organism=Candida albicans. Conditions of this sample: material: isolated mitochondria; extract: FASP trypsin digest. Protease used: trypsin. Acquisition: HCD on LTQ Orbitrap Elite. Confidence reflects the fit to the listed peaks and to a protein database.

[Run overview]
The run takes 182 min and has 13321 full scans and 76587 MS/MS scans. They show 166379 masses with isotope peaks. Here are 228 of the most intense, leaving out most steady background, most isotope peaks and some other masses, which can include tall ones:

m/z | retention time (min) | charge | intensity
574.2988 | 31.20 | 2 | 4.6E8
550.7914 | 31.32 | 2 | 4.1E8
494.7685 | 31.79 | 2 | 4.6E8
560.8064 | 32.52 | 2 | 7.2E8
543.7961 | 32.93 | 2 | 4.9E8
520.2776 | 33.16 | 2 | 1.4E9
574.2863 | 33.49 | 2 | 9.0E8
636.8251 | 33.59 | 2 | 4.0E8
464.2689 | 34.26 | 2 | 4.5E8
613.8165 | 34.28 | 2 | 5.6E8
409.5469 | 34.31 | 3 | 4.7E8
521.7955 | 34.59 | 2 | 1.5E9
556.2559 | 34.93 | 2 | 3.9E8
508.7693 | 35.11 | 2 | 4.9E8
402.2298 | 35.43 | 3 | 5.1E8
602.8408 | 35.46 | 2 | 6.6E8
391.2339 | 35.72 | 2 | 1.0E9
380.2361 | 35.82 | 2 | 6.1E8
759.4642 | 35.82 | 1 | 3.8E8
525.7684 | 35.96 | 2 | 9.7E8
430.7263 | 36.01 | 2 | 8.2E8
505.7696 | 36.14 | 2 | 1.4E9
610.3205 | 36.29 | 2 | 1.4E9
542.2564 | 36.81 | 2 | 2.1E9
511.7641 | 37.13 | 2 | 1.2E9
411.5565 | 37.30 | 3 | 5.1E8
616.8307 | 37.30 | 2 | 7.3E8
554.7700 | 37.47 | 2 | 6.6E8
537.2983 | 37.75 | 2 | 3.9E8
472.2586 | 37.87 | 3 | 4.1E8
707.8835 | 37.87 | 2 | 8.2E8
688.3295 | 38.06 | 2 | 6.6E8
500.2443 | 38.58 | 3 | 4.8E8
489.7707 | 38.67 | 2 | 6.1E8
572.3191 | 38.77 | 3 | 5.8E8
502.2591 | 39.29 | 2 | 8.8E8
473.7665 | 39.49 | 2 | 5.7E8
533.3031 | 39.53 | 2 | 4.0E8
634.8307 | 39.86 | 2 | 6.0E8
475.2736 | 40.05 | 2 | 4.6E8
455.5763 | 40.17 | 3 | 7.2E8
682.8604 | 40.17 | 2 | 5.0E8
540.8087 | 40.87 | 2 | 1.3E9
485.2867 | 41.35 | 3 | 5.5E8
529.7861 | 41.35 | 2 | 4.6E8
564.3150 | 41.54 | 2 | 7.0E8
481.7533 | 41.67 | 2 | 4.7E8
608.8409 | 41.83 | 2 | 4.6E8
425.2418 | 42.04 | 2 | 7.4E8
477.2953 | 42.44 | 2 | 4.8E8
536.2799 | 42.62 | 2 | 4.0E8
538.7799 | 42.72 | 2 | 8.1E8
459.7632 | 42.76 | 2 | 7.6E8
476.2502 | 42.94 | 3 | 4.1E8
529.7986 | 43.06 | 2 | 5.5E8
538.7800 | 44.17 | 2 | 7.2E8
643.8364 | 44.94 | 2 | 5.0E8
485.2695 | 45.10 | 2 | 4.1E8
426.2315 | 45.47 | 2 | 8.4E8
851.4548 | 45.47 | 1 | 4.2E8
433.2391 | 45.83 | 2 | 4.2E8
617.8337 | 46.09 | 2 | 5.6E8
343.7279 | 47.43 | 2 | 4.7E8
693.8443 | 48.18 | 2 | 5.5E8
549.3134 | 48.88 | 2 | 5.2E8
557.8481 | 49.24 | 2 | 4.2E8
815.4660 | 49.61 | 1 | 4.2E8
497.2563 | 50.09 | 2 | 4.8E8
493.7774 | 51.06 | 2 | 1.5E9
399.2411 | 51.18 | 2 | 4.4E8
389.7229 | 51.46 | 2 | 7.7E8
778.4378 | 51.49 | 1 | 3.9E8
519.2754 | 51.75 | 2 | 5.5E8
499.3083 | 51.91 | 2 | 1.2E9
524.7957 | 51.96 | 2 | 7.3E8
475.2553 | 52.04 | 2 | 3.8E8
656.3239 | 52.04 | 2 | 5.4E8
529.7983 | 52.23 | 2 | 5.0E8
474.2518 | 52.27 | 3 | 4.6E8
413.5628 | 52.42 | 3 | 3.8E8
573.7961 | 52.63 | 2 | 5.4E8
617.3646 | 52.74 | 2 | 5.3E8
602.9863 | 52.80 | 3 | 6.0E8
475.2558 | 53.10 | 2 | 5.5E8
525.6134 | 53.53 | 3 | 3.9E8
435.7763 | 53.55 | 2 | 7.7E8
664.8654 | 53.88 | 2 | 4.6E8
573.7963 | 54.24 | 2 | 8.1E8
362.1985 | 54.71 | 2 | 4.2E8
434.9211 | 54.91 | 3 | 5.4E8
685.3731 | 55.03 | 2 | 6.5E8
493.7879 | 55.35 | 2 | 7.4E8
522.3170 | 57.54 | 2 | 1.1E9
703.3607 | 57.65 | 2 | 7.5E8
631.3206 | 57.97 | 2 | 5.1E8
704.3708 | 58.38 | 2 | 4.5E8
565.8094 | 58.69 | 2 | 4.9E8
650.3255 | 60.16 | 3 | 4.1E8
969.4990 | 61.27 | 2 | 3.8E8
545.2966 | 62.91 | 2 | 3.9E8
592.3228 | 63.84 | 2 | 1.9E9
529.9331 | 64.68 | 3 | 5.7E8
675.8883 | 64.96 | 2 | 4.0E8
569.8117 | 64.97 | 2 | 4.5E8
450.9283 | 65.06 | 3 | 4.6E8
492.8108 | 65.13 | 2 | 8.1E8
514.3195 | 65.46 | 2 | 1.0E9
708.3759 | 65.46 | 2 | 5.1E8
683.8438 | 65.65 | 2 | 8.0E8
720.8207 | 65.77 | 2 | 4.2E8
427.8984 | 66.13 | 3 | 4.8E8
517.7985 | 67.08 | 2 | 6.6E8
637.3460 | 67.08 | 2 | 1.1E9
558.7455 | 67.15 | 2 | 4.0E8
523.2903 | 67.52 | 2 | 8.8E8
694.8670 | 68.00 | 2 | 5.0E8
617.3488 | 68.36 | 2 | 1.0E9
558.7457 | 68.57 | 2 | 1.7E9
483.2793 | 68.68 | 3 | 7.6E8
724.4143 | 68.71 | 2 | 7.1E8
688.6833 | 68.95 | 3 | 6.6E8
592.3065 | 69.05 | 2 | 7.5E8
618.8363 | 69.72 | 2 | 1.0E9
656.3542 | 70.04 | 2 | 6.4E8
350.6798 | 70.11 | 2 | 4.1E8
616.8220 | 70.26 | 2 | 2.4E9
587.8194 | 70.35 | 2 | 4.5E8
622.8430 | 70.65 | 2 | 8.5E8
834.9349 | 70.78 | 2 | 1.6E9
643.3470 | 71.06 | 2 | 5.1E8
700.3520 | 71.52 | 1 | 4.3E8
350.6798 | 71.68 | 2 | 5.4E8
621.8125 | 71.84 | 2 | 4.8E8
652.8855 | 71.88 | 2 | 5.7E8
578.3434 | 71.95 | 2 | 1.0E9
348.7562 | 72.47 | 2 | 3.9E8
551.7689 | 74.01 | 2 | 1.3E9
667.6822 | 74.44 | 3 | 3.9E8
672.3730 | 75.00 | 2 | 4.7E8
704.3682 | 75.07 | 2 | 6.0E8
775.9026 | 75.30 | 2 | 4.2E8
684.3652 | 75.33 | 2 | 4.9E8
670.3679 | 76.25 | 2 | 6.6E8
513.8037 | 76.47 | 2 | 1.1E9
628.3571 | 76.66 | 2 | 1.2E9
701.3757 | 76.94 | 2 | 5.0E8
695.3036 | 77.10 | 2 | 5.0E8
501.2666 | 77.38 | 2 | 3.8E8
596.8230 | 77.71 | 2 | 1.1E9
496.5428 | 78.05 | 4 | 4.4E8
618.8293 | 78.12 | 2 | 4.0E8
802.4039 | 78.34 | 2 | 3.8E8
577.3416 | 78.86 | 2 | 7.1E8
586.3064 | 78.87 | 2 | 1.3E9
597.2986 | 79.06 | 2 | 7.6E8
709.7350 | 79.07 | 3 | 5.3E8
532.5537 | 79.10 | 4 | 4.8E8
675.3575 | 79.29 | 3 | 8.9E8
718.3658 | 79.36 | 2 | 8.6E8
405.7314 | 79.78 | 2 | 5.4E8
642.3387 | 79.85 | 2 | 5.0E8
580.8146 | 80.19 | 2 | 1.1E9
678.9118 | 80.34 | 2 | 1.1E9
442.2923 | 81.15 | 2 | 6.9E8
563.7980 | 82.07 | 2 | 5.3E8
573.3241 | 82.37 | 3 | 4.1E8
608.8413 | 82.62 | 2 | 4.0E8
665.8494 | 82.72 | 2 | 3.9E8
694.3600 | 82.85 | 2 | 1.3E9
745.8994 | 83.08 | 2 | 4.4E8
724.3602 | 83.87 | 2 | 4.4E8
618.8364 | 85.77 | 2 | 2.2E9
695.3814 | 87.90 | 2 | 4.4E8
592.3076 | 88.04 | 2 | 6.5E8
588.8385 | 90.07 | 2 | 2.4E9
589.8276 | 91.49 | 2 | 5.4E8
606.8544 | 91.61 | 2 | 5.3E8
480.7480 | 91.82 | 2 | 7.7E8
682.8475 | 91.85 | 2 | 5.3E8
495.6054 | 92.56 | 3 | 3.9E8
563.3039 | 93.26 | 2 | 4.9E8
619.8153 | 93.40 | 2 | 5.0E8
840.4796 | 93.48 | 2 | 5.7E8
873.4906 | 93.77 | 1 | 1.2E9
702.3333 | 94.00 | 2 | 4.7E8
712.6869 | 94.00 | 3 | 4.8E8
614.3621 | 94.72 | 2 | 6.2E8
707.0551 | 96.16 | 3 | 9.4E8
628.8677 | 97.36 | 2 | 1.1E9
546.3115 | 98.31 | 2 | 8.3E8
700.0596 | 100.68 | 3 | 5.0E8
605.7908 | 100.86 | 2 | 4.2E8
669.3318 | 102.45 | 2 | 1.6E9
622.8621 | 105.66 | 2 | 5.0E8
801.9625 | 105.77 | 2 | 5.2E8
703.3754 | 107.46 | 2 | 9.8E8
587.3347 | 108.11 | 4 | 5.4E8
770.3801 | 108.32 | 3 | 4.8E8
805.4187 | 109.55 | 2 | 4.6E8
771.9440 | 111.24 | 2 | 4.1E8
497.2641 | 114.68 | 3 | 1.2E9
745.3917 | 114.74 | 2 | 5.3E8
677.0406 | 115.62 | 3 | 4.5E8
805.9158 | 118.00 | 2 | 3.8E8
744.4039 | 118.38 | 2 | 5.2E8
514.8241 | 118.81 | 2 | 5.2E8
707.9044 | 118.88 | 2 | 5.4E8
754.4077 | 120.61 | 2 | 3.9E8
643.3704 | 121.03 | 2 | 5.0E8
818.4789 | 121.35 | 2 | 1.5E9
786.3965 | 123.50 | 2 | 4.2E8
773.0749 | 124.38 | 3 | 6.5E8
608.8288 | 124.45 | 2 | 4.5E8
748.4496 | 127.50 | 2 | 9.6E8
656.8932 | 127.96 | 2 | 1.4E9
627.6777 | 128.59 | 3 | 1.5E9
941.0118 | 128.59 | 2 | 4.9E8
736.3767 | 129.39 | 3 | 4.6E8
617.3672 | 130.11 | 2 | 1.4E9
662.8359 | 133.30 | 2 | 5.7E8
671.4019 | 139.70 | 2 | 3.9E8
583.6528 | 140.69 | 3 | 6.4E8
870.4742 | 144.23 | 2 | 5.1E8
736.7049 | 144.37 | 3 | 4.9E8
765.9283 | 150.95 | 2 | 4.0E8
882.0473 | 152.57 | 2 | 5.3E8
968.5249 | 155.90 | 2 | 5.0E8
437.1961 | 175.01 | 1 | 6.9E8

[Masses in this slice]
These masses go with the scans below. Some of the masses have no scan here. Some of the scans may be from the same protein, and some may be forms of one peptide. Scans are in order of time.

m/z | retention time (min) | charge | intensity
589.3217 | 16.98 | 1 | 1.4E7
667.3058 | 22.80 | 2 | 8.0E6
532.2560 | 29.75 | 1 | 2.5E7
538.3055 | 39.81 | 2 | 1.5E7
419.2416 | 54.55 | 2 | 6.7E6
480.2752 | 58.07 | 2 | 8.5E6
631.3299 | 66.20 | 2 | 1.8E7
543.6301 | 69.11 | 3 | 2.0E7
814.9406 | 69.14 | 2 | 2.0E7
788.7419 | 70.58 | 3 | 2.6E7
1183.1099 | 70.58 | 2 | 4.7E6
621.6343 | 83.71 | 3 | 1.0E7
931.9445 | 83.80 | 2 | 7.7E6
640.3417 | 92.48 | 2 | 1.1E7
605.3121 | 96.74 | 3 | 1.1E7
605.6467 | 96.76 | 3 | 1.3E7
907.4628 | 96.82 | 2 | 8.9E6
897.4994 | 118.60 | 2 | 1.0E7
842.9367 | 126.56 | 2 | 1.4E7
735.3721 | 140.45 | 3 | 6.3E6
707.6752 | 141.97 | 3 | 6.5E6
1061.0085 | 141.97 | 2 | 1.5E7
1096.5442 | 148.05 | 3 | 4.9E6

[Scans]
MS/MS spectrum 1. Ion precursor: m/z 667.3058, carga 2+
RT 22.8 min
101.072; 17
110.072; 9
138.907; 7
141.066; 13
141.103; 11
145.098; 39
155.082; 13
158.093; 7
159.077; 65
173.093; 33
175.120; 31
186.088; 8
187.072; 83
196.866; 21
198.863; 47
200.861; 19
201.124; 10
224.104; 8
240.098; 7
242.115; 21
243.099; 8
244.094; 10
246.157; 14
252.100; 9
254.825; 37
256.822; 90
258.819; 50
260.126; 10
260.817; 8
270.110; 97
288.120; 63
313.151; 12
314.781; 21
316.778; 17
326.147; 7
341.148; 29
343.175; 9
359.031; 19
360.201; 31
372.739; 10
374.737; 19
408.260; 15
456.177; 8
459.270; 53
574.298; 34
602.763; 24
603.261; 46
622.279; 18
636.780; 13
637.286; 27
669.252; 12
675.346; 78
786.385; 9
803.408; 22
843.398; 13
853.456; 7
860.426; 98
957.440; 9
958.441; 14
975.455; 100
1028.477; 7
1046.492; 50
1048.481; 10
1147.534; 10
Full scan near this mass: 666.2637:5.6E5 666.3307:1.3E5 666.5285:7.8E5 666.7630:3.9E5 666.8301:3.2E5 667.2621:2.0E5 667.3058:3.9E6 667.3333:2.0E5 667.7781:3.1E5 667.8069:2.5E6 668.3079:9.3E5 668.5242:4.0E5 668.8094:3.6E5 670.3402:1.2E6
Proposed sequence: DATADGQTDVNAR
Confidence: confident
Next best: none found
Peak assignments: 101.072 -> immonium Q | 145.098 -> AT-CO internal | 155.082 -> AT-H2O internal | 158.093 -> y1-NH3 | 159.077 -> a2 | 173.093 -> AT internal | 175.120 -> y1 | 186.088 -> GQ internal | 187.072 -> b2 | 244.094 -> ADG internal | 246.157 -> y2 | 260.126 -> a3 | 270.110 -> b3-H2O | 288.120 -> b3 | 341.148 -> b4-H2O | 343.175 -> y3-NH3 | 360.201 -> y3 | 456.177 -> b5-H2O | 459.270 -> y4 | 574.298 -> y5 | 675.346 -> y6 | 786.385 -> y7-NH3 | 803.408 -> y7 | 843.398 -> y8-NH3 | 860.426 -> y8 | 957.440 -> y9-H2O | 975.455 -> y9 | 1028.477 -> y10-H2O | 1046.492 -> y10 | 1147.534 -> y11

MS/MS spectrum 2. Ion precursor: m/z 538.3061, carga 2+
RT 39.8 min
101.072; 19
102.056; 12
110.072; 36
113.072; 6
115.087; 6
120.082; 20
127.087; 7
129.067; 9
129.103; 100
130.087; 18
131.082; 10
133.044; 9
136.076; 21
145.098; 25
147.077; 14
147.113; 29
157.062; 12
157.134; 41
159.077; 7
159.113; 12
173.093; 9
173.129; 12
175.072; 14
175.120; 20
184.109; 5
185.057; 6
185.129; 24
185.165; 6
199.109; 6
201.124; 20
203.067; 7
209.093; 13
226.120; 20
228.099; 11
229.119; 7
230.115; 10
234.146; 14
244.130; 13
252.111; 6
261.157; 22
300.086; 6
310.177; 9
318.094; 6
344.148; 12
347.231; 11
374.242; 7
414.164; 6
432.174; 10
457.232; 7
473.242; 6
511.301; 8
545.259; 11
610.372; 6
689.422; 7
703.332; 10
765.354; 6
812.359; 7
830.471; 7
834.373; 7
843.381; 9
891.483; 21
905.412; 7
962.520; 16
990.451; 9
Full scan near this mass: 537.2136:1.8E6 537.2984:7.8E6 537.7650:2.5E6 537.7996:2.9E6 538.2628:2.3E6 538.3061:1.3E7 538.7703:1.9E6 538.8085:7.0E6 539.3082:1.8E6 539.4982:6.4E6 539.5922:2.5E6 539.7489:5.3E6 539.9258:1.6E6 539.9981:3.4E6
Proposed sequence: IASDTQIISK
Confidence: confident
Next best: none found
Peak assignments: 101.072 -> immonium Q | 129.103 -> y1-H2O | 130.087 -> y1-NH3 | 147.113 -> y1 | 157.134 -> a2 | 185.129 -> b2 | 234.146 -> y2 | 347.231 -> y3 | 432.174 -> SDTQ internal | 689.422 -> y6 | 891.483 -> y8 | 962.520 -> y9

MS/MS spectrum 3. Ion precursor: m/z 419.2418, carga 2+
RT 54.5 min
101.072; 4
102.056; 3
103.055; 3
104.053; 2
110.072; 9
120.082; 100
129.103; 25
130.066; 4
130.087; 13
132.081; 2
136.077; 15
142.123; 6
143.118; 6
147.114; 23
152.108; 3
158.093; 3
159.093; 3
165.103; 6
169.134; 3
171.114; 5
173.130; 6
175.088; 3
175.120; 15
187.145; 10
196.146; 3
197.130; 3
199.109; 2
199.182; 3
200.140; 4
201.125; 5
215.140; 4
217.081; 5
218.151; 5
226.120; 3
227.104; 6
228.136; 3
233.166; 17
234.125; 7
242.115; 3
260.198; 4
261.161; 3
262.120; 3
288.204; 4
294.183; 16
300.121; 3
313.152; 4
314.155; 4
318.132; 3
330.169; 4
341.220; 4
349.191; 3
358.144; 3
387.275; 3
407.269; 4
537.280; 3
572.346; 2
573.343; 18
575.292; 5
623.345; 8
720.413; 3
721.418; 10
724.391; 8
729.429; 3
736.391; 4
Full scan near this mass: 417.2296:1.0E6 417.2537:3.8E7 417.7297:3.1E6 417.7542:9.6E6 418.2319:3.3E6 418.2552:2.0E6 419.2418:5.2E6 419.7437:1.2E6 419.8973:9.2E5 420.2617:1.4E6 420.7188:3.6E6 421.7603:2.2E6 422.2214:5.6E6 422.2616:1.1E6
Proposed sequence: LTSEIFK
Confidence: confident
Next best: none found
Peak assignments: 102.056 -> immonium E | 120.082 -> immonium F | 129.103 -> y1-H2O | 130.087 -> y1-NH3 | 147.114 -> y1 | 187.145 -> a2 | 197.130 -> b2-H2O | 215.140 -> b2 | 217.081 -> SE internal | 233.166 -> IF-CO internal | 261.161 -> IF internal | 294.183 -> y2 | 300.121 -> TSE-H2O internal | 318.132 -> TSE internal | 330.169 -> SEI internal | 407.269 -> y3 | 623.345 -> y5 | 724.391 -> y6

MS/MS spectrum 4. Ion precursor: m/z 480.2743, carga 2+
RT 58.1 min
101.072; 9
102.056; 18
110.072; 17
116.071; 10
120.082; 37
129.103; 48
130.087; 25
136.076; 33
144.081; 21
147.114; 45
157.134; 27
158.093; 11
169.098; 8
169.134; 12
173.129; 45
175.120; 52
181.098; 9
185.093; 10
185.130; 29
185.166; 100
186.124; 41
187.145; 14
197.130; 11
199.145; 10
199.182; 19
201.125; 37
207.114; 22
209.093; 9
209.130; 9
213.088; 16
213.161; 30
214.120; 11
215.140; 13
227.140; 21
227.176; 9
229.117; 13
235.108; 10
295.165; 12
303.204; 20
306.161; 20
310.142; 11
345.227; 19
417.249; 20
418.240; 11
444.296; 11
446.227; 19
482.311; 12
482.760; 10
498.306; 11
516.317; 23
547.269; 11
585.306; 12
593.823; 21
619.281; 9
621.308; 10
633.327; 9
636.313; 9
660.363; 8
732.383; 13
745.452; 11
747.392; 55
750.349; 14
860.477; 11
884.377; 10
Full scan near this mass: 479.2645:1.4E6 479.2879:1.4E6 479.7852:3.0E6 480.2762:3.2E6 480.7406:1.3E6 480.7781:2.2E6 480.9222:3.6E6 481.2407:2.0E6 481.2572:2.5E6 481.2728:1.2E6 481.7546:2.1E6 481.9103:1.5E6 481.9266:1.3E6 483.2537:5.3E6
Proposed sequence: VLSIEDGVK
Confidence: confident
Next best: none found
Peak assignments: 102.056 -> immonium E | 129.103 -> y1-H2O | 130.087 -> y1-NH3 | 147.114 -> y1 | 185.166 -> a2 | 213.161 -> b2 | 303.204 -> y3 | 547.269 -> y5 | 660.363 -> y6 | 747.392 -> y7 | 860.477 -> y8

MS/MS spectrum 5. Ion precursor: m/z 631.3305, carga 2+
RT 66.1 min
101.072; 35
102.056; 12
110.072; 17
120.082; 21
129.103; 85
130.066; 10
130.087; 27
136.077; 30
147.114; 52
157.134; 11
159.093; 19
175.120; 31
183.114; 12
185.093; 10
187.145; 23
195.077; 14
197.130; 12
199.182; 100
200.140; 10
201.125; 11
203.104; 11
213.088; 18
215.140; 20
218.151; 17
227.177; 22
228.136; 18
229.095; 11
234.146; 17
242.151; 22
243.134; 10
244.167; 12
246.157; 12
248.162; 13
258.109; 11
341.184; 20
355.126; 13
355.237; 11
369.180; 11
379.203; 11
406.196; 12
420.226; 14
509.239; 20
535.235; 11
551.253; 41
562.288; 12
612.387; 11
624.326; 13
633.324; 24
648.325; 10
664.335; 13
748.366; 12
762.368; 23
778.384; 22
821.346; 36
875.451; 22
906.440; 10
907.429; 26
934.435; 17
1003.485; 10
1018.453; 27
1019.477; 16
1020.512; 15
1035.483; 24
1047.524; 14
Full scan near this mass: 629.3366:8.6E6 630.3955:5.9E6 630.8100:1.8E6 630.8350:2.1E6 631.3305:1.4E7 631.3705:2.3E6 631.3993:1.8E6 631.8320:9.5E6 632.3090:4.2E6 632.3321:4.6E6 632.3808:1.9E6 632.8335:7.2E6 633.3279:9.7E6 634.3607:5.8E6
Proposed sequence: LIQENIGDMTK
Confidence: confident
Next best: none found
Peak assignments: 101.072 -> immonium Q | 102.056 -> immonium E | 129.103 -> y1-H2O | 130.087 -> y1-NH3 | 147.114 -> y1 | 199.182 -> a2 | 227.177 -> b2 | 248.162 -> y2 | 355.237 -> b3 | 379.203 -> y3 | 509.239 -> y9-H2O^2 | 551.253 -> y5 | 664.335 -> y6 | 778.384 -> y7 | 907.429 -> y8 | 1018.453 -> y9-NH3 | 1035.483 -> y9

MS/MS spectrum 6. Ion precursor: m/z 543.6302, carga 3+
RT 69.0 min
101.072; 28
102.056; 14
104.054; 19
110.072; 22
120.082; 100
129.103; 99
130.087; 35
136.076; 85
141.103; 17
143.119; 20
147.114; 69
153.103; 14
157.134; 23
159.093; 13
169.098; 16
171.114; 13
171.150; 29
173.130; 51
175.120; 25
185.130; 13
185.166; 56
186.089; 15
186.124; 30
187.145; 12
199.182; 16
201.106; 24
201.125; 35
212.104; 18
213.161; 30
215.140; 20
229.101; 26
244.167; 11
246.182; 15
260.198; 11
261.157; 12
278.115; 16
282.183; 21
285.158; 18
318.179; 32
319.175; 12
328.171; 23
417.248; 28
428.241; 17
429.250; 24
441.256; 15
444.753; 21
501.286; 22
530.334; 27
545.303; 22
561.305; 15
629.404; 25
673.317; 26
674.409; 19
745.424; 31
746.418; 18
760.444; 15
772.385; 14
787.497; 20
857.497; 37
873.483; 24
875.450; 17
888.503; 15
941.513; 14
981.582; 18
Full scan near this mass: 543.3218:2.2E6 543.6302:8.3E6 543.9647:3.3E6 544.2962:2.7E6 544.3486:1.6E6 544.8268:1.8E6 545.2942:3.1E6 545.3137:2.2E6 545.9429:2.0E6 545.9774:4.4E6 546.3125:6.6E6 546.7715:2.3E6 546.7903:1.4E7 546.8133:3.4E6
Proposed sequence: IKDSDNVPMVLVGNK
Confidence: confident
Next best: none found
Peak assignments: 104.054 -> immonium M | 129.103 -> y1-H2O | 130.087 -> y1-NH3 | 147.114 -> y1 | 261.157 -> y2 | 318.179 -> y3 | 328.171 -> VPM internal | 417.248 -> y4 | 429.250 -> y8^2 | 441.256 -> PMVL internal | 530.334 -> y5 | 629.404 -> y6 | 673.317 -> b6 | 760.444 -> y7 | 772.385 -> b7 | 857.497 -> y8

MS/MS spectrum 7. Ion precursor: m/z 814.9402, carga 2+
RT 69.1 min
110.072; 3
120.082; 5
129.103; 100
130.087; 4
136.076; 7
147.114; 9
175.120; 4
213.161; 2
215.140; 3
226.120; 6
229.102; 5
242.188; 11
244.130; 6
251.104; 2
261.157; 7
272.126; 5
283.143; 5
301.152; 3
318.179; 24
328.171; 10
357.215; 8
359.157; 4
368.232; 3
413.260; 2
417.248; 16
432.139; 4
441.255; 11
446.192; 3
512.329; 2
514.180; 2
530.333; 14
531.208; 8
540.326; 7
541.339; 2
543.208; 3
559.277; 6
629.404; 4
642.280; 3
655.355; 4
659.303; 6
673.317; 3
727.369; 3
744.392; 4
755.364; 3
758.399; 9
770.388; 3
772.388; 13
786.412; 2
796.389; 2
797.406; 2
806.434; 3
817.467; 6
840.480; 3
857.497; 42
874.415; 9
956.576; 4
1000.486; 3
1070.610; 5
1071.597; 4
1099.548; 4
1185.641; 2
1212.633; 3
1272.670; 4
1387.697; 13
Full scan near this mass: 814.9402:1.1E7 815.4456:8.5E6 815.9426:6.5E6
The same neutral mass as scan 6, at another charge and at about the same time. Recurring here: that scan's b7, y1, y2, y3, y4, y5, y6 and y8.
Proposed sequence: IKDSDNVPMVLVGNK
Confidence: confident
Next best: none found
Peak assignments: 129.103 -> y1-H2O | 130.087 -> y1-NH3 | 147.114 -> y1 | 213.161 -> VL internal | 229.102 -> PM internal | 242.188 -> b2 | 244.130 -> y2-NH3 | 261.157 -> y2 | 301.152 -> y3-NH3 | 318.179 -> y3 | 328.171 -> VPM internal | 357.215 -> b3 | 417.248 -> y4 | 432.139 -> DSDN internal | 441.255 -> PMVL internal | 446.192 -> KDSD internal | 530.333 -> y5 | 540.326 -> PMVLV internal | 559.277 -> b5 | 629.404 -> y6 | 673.317 -> b6 | 744.392 -> a7 | 755.364 -> b7-NH3 | 758.399 -> y14^2 | 772.388 -> b7 | 806.434 -> prec-NH3^2 | 857.497 -> y8 | 1000.486 -> b9 | 1070.610 -> y10 | 1099.548 -> b10 | 1185.641 -> y11 | 1212.633 -> b11 | 1272.670 -> y12 | 1387.697 -> y13

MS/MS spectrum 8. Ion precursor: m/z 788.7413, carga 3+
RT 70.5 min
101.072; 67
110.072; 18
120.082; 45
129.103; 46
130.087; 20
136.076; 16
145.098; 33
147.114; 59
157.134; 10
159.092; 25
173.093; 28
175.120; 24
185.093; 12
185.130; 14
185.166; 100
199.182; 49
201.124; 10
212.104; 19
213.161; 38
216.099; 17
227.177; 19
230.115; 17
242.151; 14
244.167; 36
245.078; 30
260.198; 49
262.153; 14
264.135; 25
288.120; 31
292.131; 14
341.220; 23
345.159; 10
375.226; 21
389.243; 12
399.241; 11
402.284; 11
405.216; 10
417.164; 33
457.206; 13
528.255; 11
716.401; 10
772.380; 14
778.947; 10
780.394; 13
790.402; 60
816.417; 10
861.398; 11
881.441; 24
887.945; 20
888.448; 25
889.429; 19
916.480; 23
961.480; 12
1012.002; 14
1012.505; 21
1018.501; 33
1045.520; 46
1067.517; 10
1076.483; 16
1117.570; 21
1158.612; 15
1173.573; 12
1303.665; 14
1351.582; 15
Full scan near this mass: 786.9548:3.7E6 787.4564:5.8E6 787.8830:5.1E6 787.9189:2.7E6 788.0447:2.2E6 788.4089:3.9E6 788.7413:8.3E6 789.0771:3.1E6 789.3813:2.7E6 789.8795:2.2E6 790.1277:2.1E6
Proposed sequence: VIQTFSQQQSVVHSYNQEIK as its M+1 isotope
Confidence: confident
Next best: none found
Peak assignments: 101.072 -> immonium Q | 110.072 -> immonium H | 120.082 -> immonium F | 129.103 -> y1-H2O | 130.087 -> y1-NH3 | 136.076 -> immonium Y | 147.114 -> y1 | 185.166 -> a2 | 213.161 -> b2 | 260.198 -> y2 | 341.220 -> b3 | 389.243 -> y3 | 780.394 -> y13^2 | 881.441 -> y7 | 887.945 -> y15^2 | 888.448 -> y15^2 isotope | 961.480 -> y16^2 | 1012.002 -> y17^2 | 1012.505 -> y17^2 isotope | 1018.501 -> y8 | 1067.517 -> y18-NH3^2 | 1117.570 -> y9 | 1303.665 -> y11

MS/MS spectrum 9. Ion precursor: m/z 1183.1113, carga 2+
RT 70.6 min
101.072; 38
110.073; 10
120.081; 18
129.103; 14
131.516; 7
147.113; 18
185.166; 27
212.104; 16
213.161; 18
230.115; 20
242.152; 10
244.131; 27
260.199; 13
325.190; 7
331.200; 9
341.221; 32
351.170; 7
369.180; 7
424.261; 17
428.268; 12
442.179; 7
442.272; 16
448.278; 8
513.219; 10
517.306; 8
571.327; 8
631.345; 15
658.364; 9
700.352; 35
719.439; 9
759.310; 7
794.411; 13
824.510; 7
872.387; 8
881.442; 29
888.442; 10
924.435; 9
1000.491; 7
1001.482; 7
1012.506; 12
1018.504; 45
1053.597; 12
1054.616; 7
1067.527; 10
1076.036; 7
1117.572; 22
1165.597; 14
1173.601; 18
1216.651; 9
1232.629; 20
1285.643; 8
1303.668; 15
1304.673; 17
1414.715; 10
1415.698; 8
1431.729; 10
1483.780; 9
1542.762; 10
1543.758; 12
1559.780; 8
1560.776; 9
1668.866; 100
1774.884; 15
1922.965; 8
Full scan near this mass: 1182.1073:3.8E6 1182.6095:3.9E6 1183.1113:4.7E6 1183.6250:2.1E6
Proposed sequence: VIQTFSQQQSVVHSYNQEIK as its M+2 isotope
Confidence: confident
Next best: none found
Peak assignments: 101.072 -> immonium Q | 110.073 -> immonium H | 120.081 -> immonium F | 129.103 -> y1-H2O | 147.113 -> y1 | 185.166 -> a2 | 212.104 -> QT-H2O internal | 213.161 -> b2 | 230.115 -> QT internal | 242.152 -> IQ internal | 260.199 -> y2 | 341.221 -> b3 | 424.261 -> b4-H2O | 442.272 -> b4 | 517.306 -> y4 | 571.327 -> b5-H2O | 631.345 -> y5 | 658.364 -> b6-H2O | 794.411 -> y6 | 881.442 -> y7 | 1000.491 -> y8-H2O | 1001.482 -> y8-NH3 | 1018.504 -> y8 | 1067.527 -> y18-NH3^2 | 1076.036 -> y18^2 | 1117.572 -> y9 | 1173.601 -> prec-NH3^2 | 1216.651 -> y10 | 1303.668 -> y11 | 1304.673 -> y11 isotope | 1414.715 -> y12-NH3 | 1431.729 -> y12 | 1542.762 -> y13-NH3 | 1543.758 -> y13-NH3 isotope | 1559.780 -> y13 | 1560.776 -> y13 isotope | 1774.884 -> y15

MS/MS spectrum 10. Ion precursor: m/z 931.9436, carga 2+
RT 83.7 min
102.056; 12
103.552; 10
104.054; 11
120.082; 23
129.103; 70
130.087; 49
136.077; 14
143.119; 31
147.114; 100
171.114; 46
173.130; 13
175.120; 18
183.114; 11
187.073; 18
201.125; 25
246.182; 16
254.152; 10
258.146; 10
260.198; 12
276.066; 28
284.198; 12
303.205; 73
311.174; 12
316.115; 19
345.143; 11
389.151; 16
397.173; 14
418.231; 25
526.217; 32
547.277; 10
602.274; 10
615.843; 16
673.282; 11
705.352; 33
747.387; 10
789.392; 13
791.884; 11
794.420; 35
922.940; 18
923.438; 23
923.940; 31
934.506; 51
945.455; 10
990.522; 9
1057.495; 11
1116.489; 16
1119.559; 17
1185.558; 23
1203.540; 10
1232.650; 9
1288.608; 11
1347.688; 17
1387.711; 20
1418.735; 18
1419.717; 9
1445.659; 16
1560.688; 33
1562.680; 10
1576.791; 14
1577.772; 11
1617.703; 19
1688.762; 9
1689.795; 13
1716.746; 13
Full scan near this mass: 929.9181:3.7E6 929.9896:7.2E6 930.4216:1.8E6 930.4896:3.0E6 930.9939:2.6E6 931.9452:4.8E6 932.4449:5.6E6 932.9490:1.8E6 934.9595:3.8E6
Relative to scan 4, the neutral mass is about 903.34 Da heavier. Shared peaks include that scan's y1, y3, y5 and y7. Moved by the same mass: that scan's b2 to 1116.489 (b9 here).
Proposed sequence: C(cam)DLEDDRVLSIEDGVK
Confidence: fairly confident
Next best: none found
Peak assignments: 102.056 -> immonium E | 129.103 -> y1-H2O | 130.087 -> y1-NH3 | 147.114 -> y1 | 173.130 -> LS-CO internal | 183.114 -> LS-H2O internal | 201.125 -> LS internal | 246.182 -> y2 | 276.066 -> b2 | 303.205 -> y3 | 389.151 -> b3 | 418.231 -> y4 | 547.277 -> y5 | 602.274 -> b10^2 | 615.843 -> y11^2 | 747.387 -> y7 | 794.420 -> y14^2 | 922.940 -> prec-H2O^2 | 923.438 -> prec-NH3^2 | 923.940 -> prec-NH3^2 isotope | 1116.489 -> b9 | 1203.540 -> b10 | 1445.659 -> b12 | 1560.688 -> b13 | 1617.703 -> b14 | 1716.746 -> b15

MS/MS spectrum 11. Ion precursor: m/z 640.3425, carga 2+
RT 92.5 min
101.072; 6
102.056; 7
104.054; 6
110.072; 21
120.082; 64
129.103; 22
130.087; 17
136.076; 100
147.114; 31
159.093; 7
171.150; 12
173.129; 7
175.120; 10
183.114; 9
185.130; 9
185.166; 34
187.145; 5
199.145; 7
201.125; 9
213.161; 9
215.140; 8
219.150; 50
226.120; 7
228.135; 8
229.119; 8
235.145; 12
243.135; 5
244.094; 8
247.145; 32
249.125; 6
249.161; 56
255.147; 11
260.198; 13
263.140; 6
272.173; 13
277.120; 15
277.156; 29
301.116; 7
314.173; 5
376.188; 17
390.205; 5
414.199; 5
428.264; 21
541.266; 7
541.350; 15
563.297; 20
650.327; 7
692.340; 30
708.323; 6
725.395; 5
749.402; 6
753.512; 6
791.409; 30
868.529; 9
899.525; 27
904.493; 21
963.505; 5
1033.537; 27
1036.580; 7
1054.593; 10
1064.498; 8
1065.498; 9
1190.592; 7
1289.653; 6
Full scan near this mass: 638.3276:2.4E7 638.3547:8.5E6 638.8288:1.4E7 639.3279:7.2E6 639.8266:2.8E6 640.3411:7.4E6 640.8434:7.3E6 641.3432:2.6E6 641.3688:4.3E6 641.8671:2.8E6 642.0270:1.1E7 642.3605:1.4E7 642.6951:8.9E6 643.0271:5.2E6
Proposed sequence: VFELVEYQPR
Confidence: confident
Next best: none found
Peak assignments: 101.072 -> immonium Q | 102.056 -> immonium E | 120.082 -> immonium F | 136.076 -> immonium Y | 175.120 -> y1 | 185.166 -> LV-CO internal | 201.125 -> VE-CO internal | 213.161 -> LV internal | 215.140 -> EL-CO internal | 219.150 -> a2 | 226.120 -> QP internal | 229.119 -> VE internal | 243.135 -> EL internal | 247.145 -> b2 | 249.125 -> FE-CO internal | 255.147 -> y2-NH3 | 272.173 -> y2 | 277.120 -> FE internal | 376.188 -> b3 | 390.205 -> FEL internal | 563.297 -> y4 | 692.340 -> y5 | 791.409 -> y6 | 904.493 -> y7 | 1033.537 -> y8

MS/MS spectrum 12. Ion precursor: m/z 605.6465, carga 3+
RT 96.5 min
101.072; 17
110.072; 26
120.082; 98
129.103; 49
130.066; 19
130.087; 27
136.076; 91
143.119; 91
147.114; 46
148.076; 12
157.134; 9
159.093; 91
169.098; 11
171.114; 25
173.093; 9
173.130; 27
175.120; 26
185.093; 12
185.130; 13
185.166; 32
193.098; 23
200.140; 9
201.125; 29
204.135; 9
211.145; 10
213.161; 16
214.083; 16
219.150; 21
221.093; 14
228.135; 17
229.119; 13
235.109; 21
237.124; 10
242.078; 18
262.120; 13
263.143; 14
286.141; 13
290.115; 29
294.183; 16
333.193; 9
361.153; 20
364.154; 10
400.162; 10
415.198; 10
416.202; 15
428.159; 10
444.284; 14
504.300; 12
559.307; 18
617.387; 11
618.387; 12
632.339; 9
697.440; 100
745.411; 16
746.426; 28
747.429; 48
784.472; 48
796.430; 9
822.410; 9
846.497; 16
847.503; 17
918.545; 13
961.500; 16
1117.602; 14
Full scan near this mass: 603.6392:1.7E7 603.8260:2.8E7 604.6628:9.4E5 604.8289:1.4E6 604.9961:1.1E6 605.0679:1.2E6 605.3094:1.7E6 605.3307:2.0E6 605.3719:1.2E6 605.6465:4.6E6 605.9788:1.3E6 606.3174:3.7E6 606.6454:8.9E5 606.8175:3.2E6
Proposed sequence: GIDFTYPSRPESGIFK as its M+1 isotope
Confidence: fairly confident
Next best: none found
Peak assignments: 120.082 -> immonium F | 129.103 -> y1-H2O | 130.087 -> y1-NH3 | 136.076 -> immonium Y | 143.119 -> a2 | 147.114 -> y1 | 171.114 -> b2 | 204.135 -> y3^2 | 286.141 -> b3 | 294.183 -> y2 | 364.154 -> DFT internal | 415.198 -> b4-H2O | 559.307 -> y10^2 | 822.410 -> y14^2 | 1117.602 -> y10

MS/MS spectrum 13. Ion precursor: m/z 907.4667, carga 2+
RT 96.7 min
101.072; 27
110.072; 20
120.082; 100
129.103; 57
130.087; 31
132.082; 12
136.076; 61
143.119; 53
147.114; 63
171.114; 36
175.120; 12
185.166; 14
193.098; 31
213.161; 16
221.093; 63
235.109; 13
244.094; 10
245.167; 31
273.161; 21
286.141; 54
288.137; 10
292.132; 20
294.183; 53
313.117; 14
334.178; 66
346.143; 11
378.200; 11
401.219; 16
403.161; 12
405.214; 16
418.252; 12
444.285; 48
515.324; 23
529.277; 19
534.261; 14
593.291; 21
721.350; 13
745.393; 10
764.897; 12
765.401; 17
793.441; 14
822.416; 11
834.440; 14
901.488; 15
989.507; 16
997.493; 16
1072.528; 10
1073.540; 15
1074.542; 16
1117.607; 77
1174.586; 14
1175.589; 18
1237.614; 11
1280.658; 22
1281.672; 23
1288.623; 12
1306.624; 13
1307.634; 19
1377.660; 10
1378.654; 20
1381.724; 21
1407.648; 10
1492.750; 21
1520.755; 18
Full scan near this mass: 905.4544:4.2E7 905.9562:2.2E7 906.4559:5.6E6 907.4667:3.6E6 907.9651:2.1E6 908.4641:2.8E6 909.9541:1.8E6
Proposed sequence: GIDFTYPSRPESGIFK
Confidence: confident
Next best: none found
Peak assignments: 120.082 -> immonium F | 129.103 -> y1-H2O | 130.087 -> y1-NH3 | 136.076 -> immonium Y | 143.119 -> a2 | 147.114 -> y1 | 171.114 -> b2 | 286.141 -> b3 | 294.183 -> y2 | 405.214 -> SGIF internal | 534.261 -> b5 | 764.897 -> y13^2 | 765.401 -> y13^2 isotope | 822.416 -> y14^2 | 1117.607 -> y10 | 1280.658 -> y11 | 1281.672 -> y11 isotope | 1381.724 -> y12 | 1407.648 -> b13 | 1492.750 -> a14 | 1520.755 -> b14

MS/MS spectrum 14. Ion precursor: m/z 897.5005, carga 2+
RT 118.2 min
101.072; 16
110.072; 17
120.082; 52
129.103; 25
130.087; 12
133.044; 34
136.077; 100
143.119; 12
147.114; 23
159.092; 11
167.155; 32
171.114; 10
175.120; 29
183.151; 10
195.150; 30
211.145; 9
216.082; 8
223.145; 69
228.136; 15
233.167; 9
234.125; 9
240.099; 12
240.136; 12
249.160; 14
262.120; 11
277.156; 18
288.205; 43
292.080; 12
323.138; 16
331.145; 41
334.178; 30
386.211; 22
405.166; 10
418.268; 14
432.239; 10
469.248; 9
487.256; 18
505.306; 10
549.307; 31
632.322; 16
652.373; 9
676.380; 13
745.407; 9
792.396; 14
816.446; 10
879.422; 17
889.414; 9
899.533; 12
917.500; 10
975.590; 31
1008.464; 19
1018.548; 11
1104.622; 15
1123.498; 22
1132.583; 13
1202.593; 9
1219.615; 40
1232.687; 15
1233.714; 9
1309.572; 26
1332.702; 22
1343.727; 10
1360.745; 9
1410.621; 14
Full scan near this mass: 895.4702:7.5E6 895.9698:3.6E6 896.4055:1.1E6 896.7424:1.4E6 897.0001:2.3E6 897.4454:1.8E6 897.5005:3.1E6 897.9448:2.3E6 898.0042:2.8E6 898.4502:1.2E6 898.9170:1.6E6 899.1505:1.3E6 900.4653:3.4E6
Proposed sequence: LGYVQQEPLLFSGTIK as its M+1 isotope
Confidence: confident
Next best: none found
Peak assignments: 101.072 -> immonium Q | 120.082 -> immonium F | 129.103 -> y1-H2O | 130.087 -> y1-NH3 | 136.077 -> immonium Y | 143.119 -> a2 | 147.114 -> y1 | 171.114 -> b2 | 334.178 -> b3 | 418.268 -> y4 | 505.306 -> y5 | 652.373 -> y6 | 975.590 -> y9 | 1104.622 -> y10 | 1232.687 -> y11 | 1343.727 -> y12-NH3 | 1360.745 -> y12

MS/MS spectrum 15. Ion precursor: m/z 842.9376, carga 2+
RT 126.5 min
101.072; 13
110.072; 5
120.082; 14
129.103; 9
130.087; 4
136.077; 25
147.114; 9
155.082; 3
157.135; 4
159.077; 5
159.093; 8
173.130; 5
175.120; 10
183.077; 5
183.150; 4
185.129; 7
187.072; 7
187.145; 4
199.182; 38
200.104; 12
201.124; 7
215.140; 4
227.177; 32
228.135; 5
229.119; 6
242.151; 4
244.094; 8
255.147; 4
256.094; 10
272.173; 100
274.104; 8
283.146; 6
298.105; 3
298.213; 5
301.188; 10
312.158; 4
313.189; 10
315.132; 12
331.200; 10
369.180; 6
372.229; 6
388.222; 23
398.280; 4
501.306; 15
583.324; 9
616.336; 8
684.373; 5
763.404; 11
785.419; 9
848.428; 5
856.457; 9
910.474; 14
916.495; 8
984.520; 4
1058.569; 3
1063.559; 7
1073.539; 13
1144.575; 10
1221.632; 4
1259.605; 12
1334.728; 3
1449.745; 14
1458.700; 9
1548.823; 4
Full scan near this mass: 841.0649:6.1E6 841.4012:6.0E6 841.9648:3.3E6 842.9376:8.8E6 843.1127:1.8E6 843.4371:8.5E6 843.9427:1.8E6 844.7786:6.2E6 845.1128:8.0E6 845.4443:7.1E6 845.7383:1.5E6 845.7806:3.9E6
Proposed sequence: ILAQDAYFFDLGPSK
Confidence: confident
Next best: none found
Peak assignments: 101.072 -> immonium Q | 120.082 -> immonium F | 129.103 -> y1-H2O | 130.087 -> y1-NH3 | 136.077 -> immonium Y | 147.114 -> y1 | 155.082 -> GP internal | 157.135 -> LA-CO internal | 159.077 -> DA-CO internal | 185.129 -> LA internal | 187.072 -> DA internal | 199.182 -> a2 | 200.104 -> AQ internal | 201.124 -> DL-CO internal | 227.177 -> b2 | 229.119 -> DL internal | 244.094 -> QD internal | 298.213 -> b3 | 313.189 -> y3-H2O | 315.132 -> AQD internal | 331.200 -> y3 | 388.222 -> y4 | 501.306 -> y5 | 616.336 -> y6 | 763.404 -> y7 | 910.474 -> y8 | 1073.539 -> y9 | 1144.575 -> y10 | 1259.605 -> y11 | 1458.700 -> y13

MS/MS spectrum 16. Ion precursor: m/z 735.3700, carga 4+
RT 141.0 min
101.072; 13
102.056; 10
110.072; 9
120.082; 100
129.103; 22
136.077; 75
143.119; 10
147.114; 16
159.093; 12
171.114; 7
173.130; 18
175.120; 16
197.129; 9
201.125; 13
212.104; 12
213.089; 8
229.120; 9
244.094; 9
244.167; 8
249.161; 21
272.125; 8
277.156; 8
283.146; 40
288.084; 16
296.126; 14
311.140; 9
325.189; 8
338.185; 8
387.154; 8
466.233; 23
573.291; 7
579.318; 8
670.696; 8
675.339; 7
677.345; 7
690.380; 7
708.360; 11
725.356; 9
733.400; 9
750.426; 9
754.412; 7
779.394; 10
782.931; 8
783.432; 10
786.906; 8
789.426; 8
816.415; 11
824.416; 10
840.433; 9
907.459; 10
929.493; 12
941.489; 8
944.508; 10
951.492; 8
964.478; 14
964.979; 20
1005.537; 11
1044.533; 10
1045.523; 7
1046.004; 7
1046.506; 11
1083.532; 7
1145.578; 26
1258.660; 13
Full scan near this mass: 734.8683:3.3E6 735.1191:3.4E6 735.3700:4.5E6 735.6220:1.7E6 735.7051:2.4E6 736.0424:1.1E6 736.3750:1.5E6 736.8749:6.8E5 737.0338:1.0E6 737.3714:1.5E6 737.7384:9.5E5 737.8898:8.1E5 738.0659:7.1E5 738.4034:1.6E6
Proposed sequence: FYDPEKGTIQIGDDVITDLNLNHYR as its M+2 isotope
Confidence: fairly confident
Next best: none found
Peak assignments: 101.072 -> immonium Q | 102.056 -> immonium E | 110.072 -> immonium H | 120.082 -> immonium F | 136.077 -> immonium Y | 175.120 -> y1 | 283.146 -> a2 | 288.084 -> GDD internal | 311.140 -> b2 | 338.185 -> y2 | 387.154 -> GDDV internal | 573.291 -> y9^2 | 675.339 -> b12^2 | 816.415 -> y6 | 929.493 -> y7 | 1044.533 -> y8 | 1145.578 -> y9 | 1258.660 -> y10

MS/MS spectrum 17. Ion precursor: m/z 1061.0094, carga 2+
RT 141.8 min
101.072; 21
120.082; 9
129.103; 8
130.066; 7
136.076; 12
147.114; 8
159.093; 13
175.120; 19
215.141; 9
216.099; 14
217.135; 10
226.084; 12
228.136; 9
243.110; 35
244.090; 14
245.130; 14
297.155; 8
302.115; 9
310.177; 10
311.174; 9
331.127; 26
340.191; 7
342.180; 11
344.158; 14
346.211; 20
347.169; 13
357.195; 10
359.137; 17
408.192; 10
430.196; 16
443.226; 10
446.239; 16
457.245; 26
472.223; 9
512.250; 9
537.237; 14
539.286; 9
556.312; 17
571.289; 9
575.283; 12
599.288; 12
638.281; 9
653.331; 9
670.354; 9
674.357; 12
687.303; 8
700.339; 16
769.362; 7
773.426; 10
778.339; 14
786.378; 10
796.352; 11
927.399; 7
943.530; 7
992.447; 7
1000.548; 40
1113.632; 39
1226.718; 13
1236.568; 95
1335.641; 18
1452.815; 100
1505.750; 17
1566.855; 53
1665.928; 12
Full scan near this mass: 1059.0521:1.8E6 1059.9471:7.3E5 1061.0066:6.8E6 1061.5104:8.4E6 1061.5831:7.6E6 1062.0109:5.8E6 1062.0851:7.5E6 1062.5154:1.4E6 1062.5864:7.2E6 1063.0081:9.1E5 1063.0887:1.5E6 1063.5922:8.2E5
Proposed sequence: VSQDWGLVPFYETSAMYK
Confidence: confident
Next best: none found
Peak assignments: 101.072 -> immonium Q | 120.082 -> immonium F | 129.103 -> y1-H2O | 136.076 -> immonium Y | 147.114 -> y1 | 159.093 -> immonium W | 297.155 -> b3-H2O | 310.177 -> y2 | 331.127 -> SQD internal | 357.195 -> WGL internal | 359.137 -> DWG internal | 408.192 -> PFY internal | 430.196 -> b4 | 472.223 -> DWGL internal | 512.250 -> y4 | 537.237 -> PFYE internal | 599.288 -> y5 | 700.339 -> y6 | 769.362 -> b7-NH3 | 786.378 -> b7 | 992.447 -> y8 | 1236.568 -> y10 | 1335.641 -> y11 | 1505.750 -> y13
Looks chimeric with: LTNQVNPEILGGLVVEVGDR (2+, m/z 1061.58): 175.120 -> y1 | 215.141 -> b2 | 347.169 -> y3 | 446.239 -> y4 | 457.245 -> b4 | 556.312 -> b5 | 575.283 -> y5 | 670.354 -> b6 | 943.530 -> y9 | 1000.548 -> y10 | 1113.632 -> y11 | 1226.718 -> y12 | 1452.815 -> y14 | 1566.855 -> y15 | 1665.928 -> y16

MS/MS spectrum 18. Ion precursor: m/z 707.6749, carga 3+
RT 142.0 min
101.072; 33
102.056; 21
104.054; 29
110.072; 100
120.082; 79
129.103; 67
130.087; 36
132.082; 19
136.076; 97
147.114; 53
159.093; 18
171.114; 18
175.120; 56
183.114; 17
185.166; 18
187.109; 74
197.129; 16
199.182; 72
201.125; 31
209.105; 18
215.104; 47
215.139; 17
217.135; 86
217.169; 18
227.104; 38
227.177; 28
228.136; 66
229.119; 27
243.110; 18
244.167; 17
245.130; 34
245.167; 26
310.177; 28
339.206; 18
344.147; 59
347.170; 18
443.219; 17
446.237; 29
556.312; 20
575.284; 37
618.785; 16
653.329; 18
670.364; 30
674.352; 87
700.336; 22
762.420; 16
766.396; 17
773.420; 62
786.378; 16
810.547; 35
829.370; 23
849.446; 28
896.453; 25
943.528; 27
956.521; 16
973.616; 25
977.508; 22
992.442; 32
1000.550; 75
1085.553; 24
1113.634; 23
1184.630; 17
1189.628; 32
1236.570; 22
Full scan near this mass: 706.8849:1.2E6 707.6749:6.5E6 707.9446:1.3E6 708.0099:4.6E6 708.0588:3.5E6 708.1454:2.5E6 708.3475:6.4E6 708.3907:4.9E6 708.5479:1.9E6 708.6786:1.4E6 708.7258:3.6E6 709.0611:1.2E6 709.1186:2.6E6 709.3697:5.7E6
Same neutral mass as scan 17, in a different charge state and at about the same time. Recurring here: scan 17's b7, y1, y2, y6, y8 and y10.
Proposed sequence: VSQDWGLVPFYETSAMYK
Confidence: fairly confident
Next best: none found
Peak assignments: 101.072 -> immonium Q | 102.056 -> immonium E | 104.054 -> immonium M | 120.082 -> immonium F | 129.103 -> y1-H2O | 130.087 -> y1-NH3 | 136.076 -> immonium Y | 147.114 -> y1 | 159.093 -> immonium W | 187.109 -> b2 | 310.177 -> y2 | 618.785 -> y10^2 | 700.336 -> y6 | 786.378 -> b7 | 829.370 -> y7 | 992.442 -> y8 | 1236.570 -> y10

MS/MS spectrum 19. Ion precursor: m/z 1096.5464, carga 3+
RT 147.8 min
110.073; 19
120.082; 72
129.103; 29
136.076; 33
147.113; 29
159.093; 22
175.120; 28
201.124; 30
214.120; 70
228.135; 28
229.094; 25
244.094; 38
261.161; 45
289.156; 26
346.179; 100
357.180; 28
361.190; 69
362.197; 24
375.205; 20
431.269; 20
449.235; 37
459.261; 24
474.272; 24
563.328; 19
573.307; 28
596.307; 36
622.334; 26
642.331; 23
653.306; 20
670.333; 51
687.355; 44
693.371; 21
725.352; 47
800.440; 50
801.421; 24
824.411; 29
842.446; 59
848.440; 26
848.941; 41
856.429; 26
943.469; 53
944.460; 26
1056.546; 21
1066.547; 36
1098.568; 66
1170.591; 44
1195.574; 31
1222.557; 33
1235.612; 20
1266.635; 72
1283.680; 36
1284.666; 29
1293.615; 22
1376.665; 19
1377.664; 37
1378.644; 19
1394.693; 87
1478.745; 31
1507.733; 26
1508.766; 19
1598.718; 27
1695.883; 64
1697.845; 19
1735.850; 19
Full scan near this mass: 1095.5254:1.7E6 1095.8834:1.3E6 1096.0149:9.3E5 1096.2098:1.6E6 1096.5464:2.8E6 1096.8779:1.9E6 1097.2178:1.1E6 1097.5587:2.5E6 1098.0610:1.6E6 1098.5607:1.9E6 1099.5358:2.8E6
Proposed sequence: ENILFGKEDATDEEINNALNLSYASNFVR as its M+1 isotope
Confidence: fairly confident
Next best: none found
Peak assignments: 120.082 -> immonium F | 136.076 -> immonium Y | 175.120 -> y1 | 244.094 -> b2 | 357.180 -> b3 | 361.190 -> NFV internal | 431.269 -> ILFG internal | 622.334 -> y5 | 642.331 -> y11^2 | 693.371 -> y6 | 848.440 -> y15^2 | 848.941 -> y15^2 isotope | 856.429 -> y7 | 943.469 -> y8 | 1056.546 -> y9 | 1170.591 -> y10 | 1266.635 -> y11-NH3 | 1283.680 -> y11 | 1376.665 -> b25^2 | 1695.883 -> y15

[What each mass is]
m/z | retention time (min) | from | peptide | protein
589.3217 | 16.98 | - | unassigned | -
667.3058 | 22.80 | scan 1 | DATADGQTDVNAR | RSR1
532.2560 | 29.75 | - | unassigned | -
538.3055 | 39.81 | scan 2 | IASDTQIISK | RSR1
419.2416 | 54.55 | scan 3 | LTSEIFK | RSR1
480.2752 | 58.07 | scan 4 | VLSIEDGVK | RSR1
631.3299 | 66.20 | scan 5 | LIQENIGDMTK | RSR1
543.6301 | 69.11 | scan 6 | IKDSDNVPMVLVGNK | RSR1
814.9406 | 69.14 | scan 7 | IKDSDNVPMVLVGNK | RSR1
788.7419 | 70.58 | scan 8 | VIQTFSQQQSVVHSYNQEIK as its M+1 isotope | RSR1
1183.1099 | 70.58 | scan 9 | VIQTFSQQQSVVHSYNQEIK as its M+2 isotope | RSR1
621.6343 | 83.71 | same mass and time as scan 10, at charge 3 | C(cam)DLEDDRVLSIEDGVK | RSR1
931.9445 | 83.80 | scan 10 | C(cam)DLEDDRVLSIEDGVK | RSR1
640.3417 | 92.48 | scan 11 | VFELVEYQPR | RSR1
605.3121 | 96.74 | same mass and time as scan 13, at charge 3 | GIDFTYPSRPESGIFK | RSR1
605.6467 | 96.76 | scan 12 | GIDFTYPSRPESGIFK as its M+1 isotope | RSR1
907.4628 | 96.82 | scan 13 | GIDFTYPSRPESGIFK | RSR1
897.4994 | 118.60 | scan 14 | LGYVQQEPLLFSGTIK as its M+1 isotope | RSR1
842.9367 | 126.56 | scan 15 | ILAQDAYFFDLGPSK | RSR1
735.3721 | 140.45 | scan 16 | FYDPEKGTIQIGDDVITDLNLNHYR as its M+2 isotope | RSR1
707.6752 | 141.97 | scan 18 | VSQDWGLVPFYETSAMYK | RSR1
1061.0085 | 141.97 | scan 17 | VSQDWGLVPFYETSAMYK | RSR1
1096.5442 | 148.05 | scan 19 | ENILFGKEDATDEEINNALNLSYASNFVR as its M+1 isotope | RSR1

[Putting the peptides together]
- Scans 1, 2, 3, 4, 5, 6, 7, 8, 9, 10, 11, 12, 13, 14, 15, 16, 17, 18 and 19: 15 peptides of Ras-related protein RSR1 (RSR1, A0A8H6BTQ6). These scans cover residues 103-151, 215-227, 312-318, 432-446, 458-467, 525-535, 546-565, 648-657, 677-692, 724-748 and 751-795 of its 922 residues.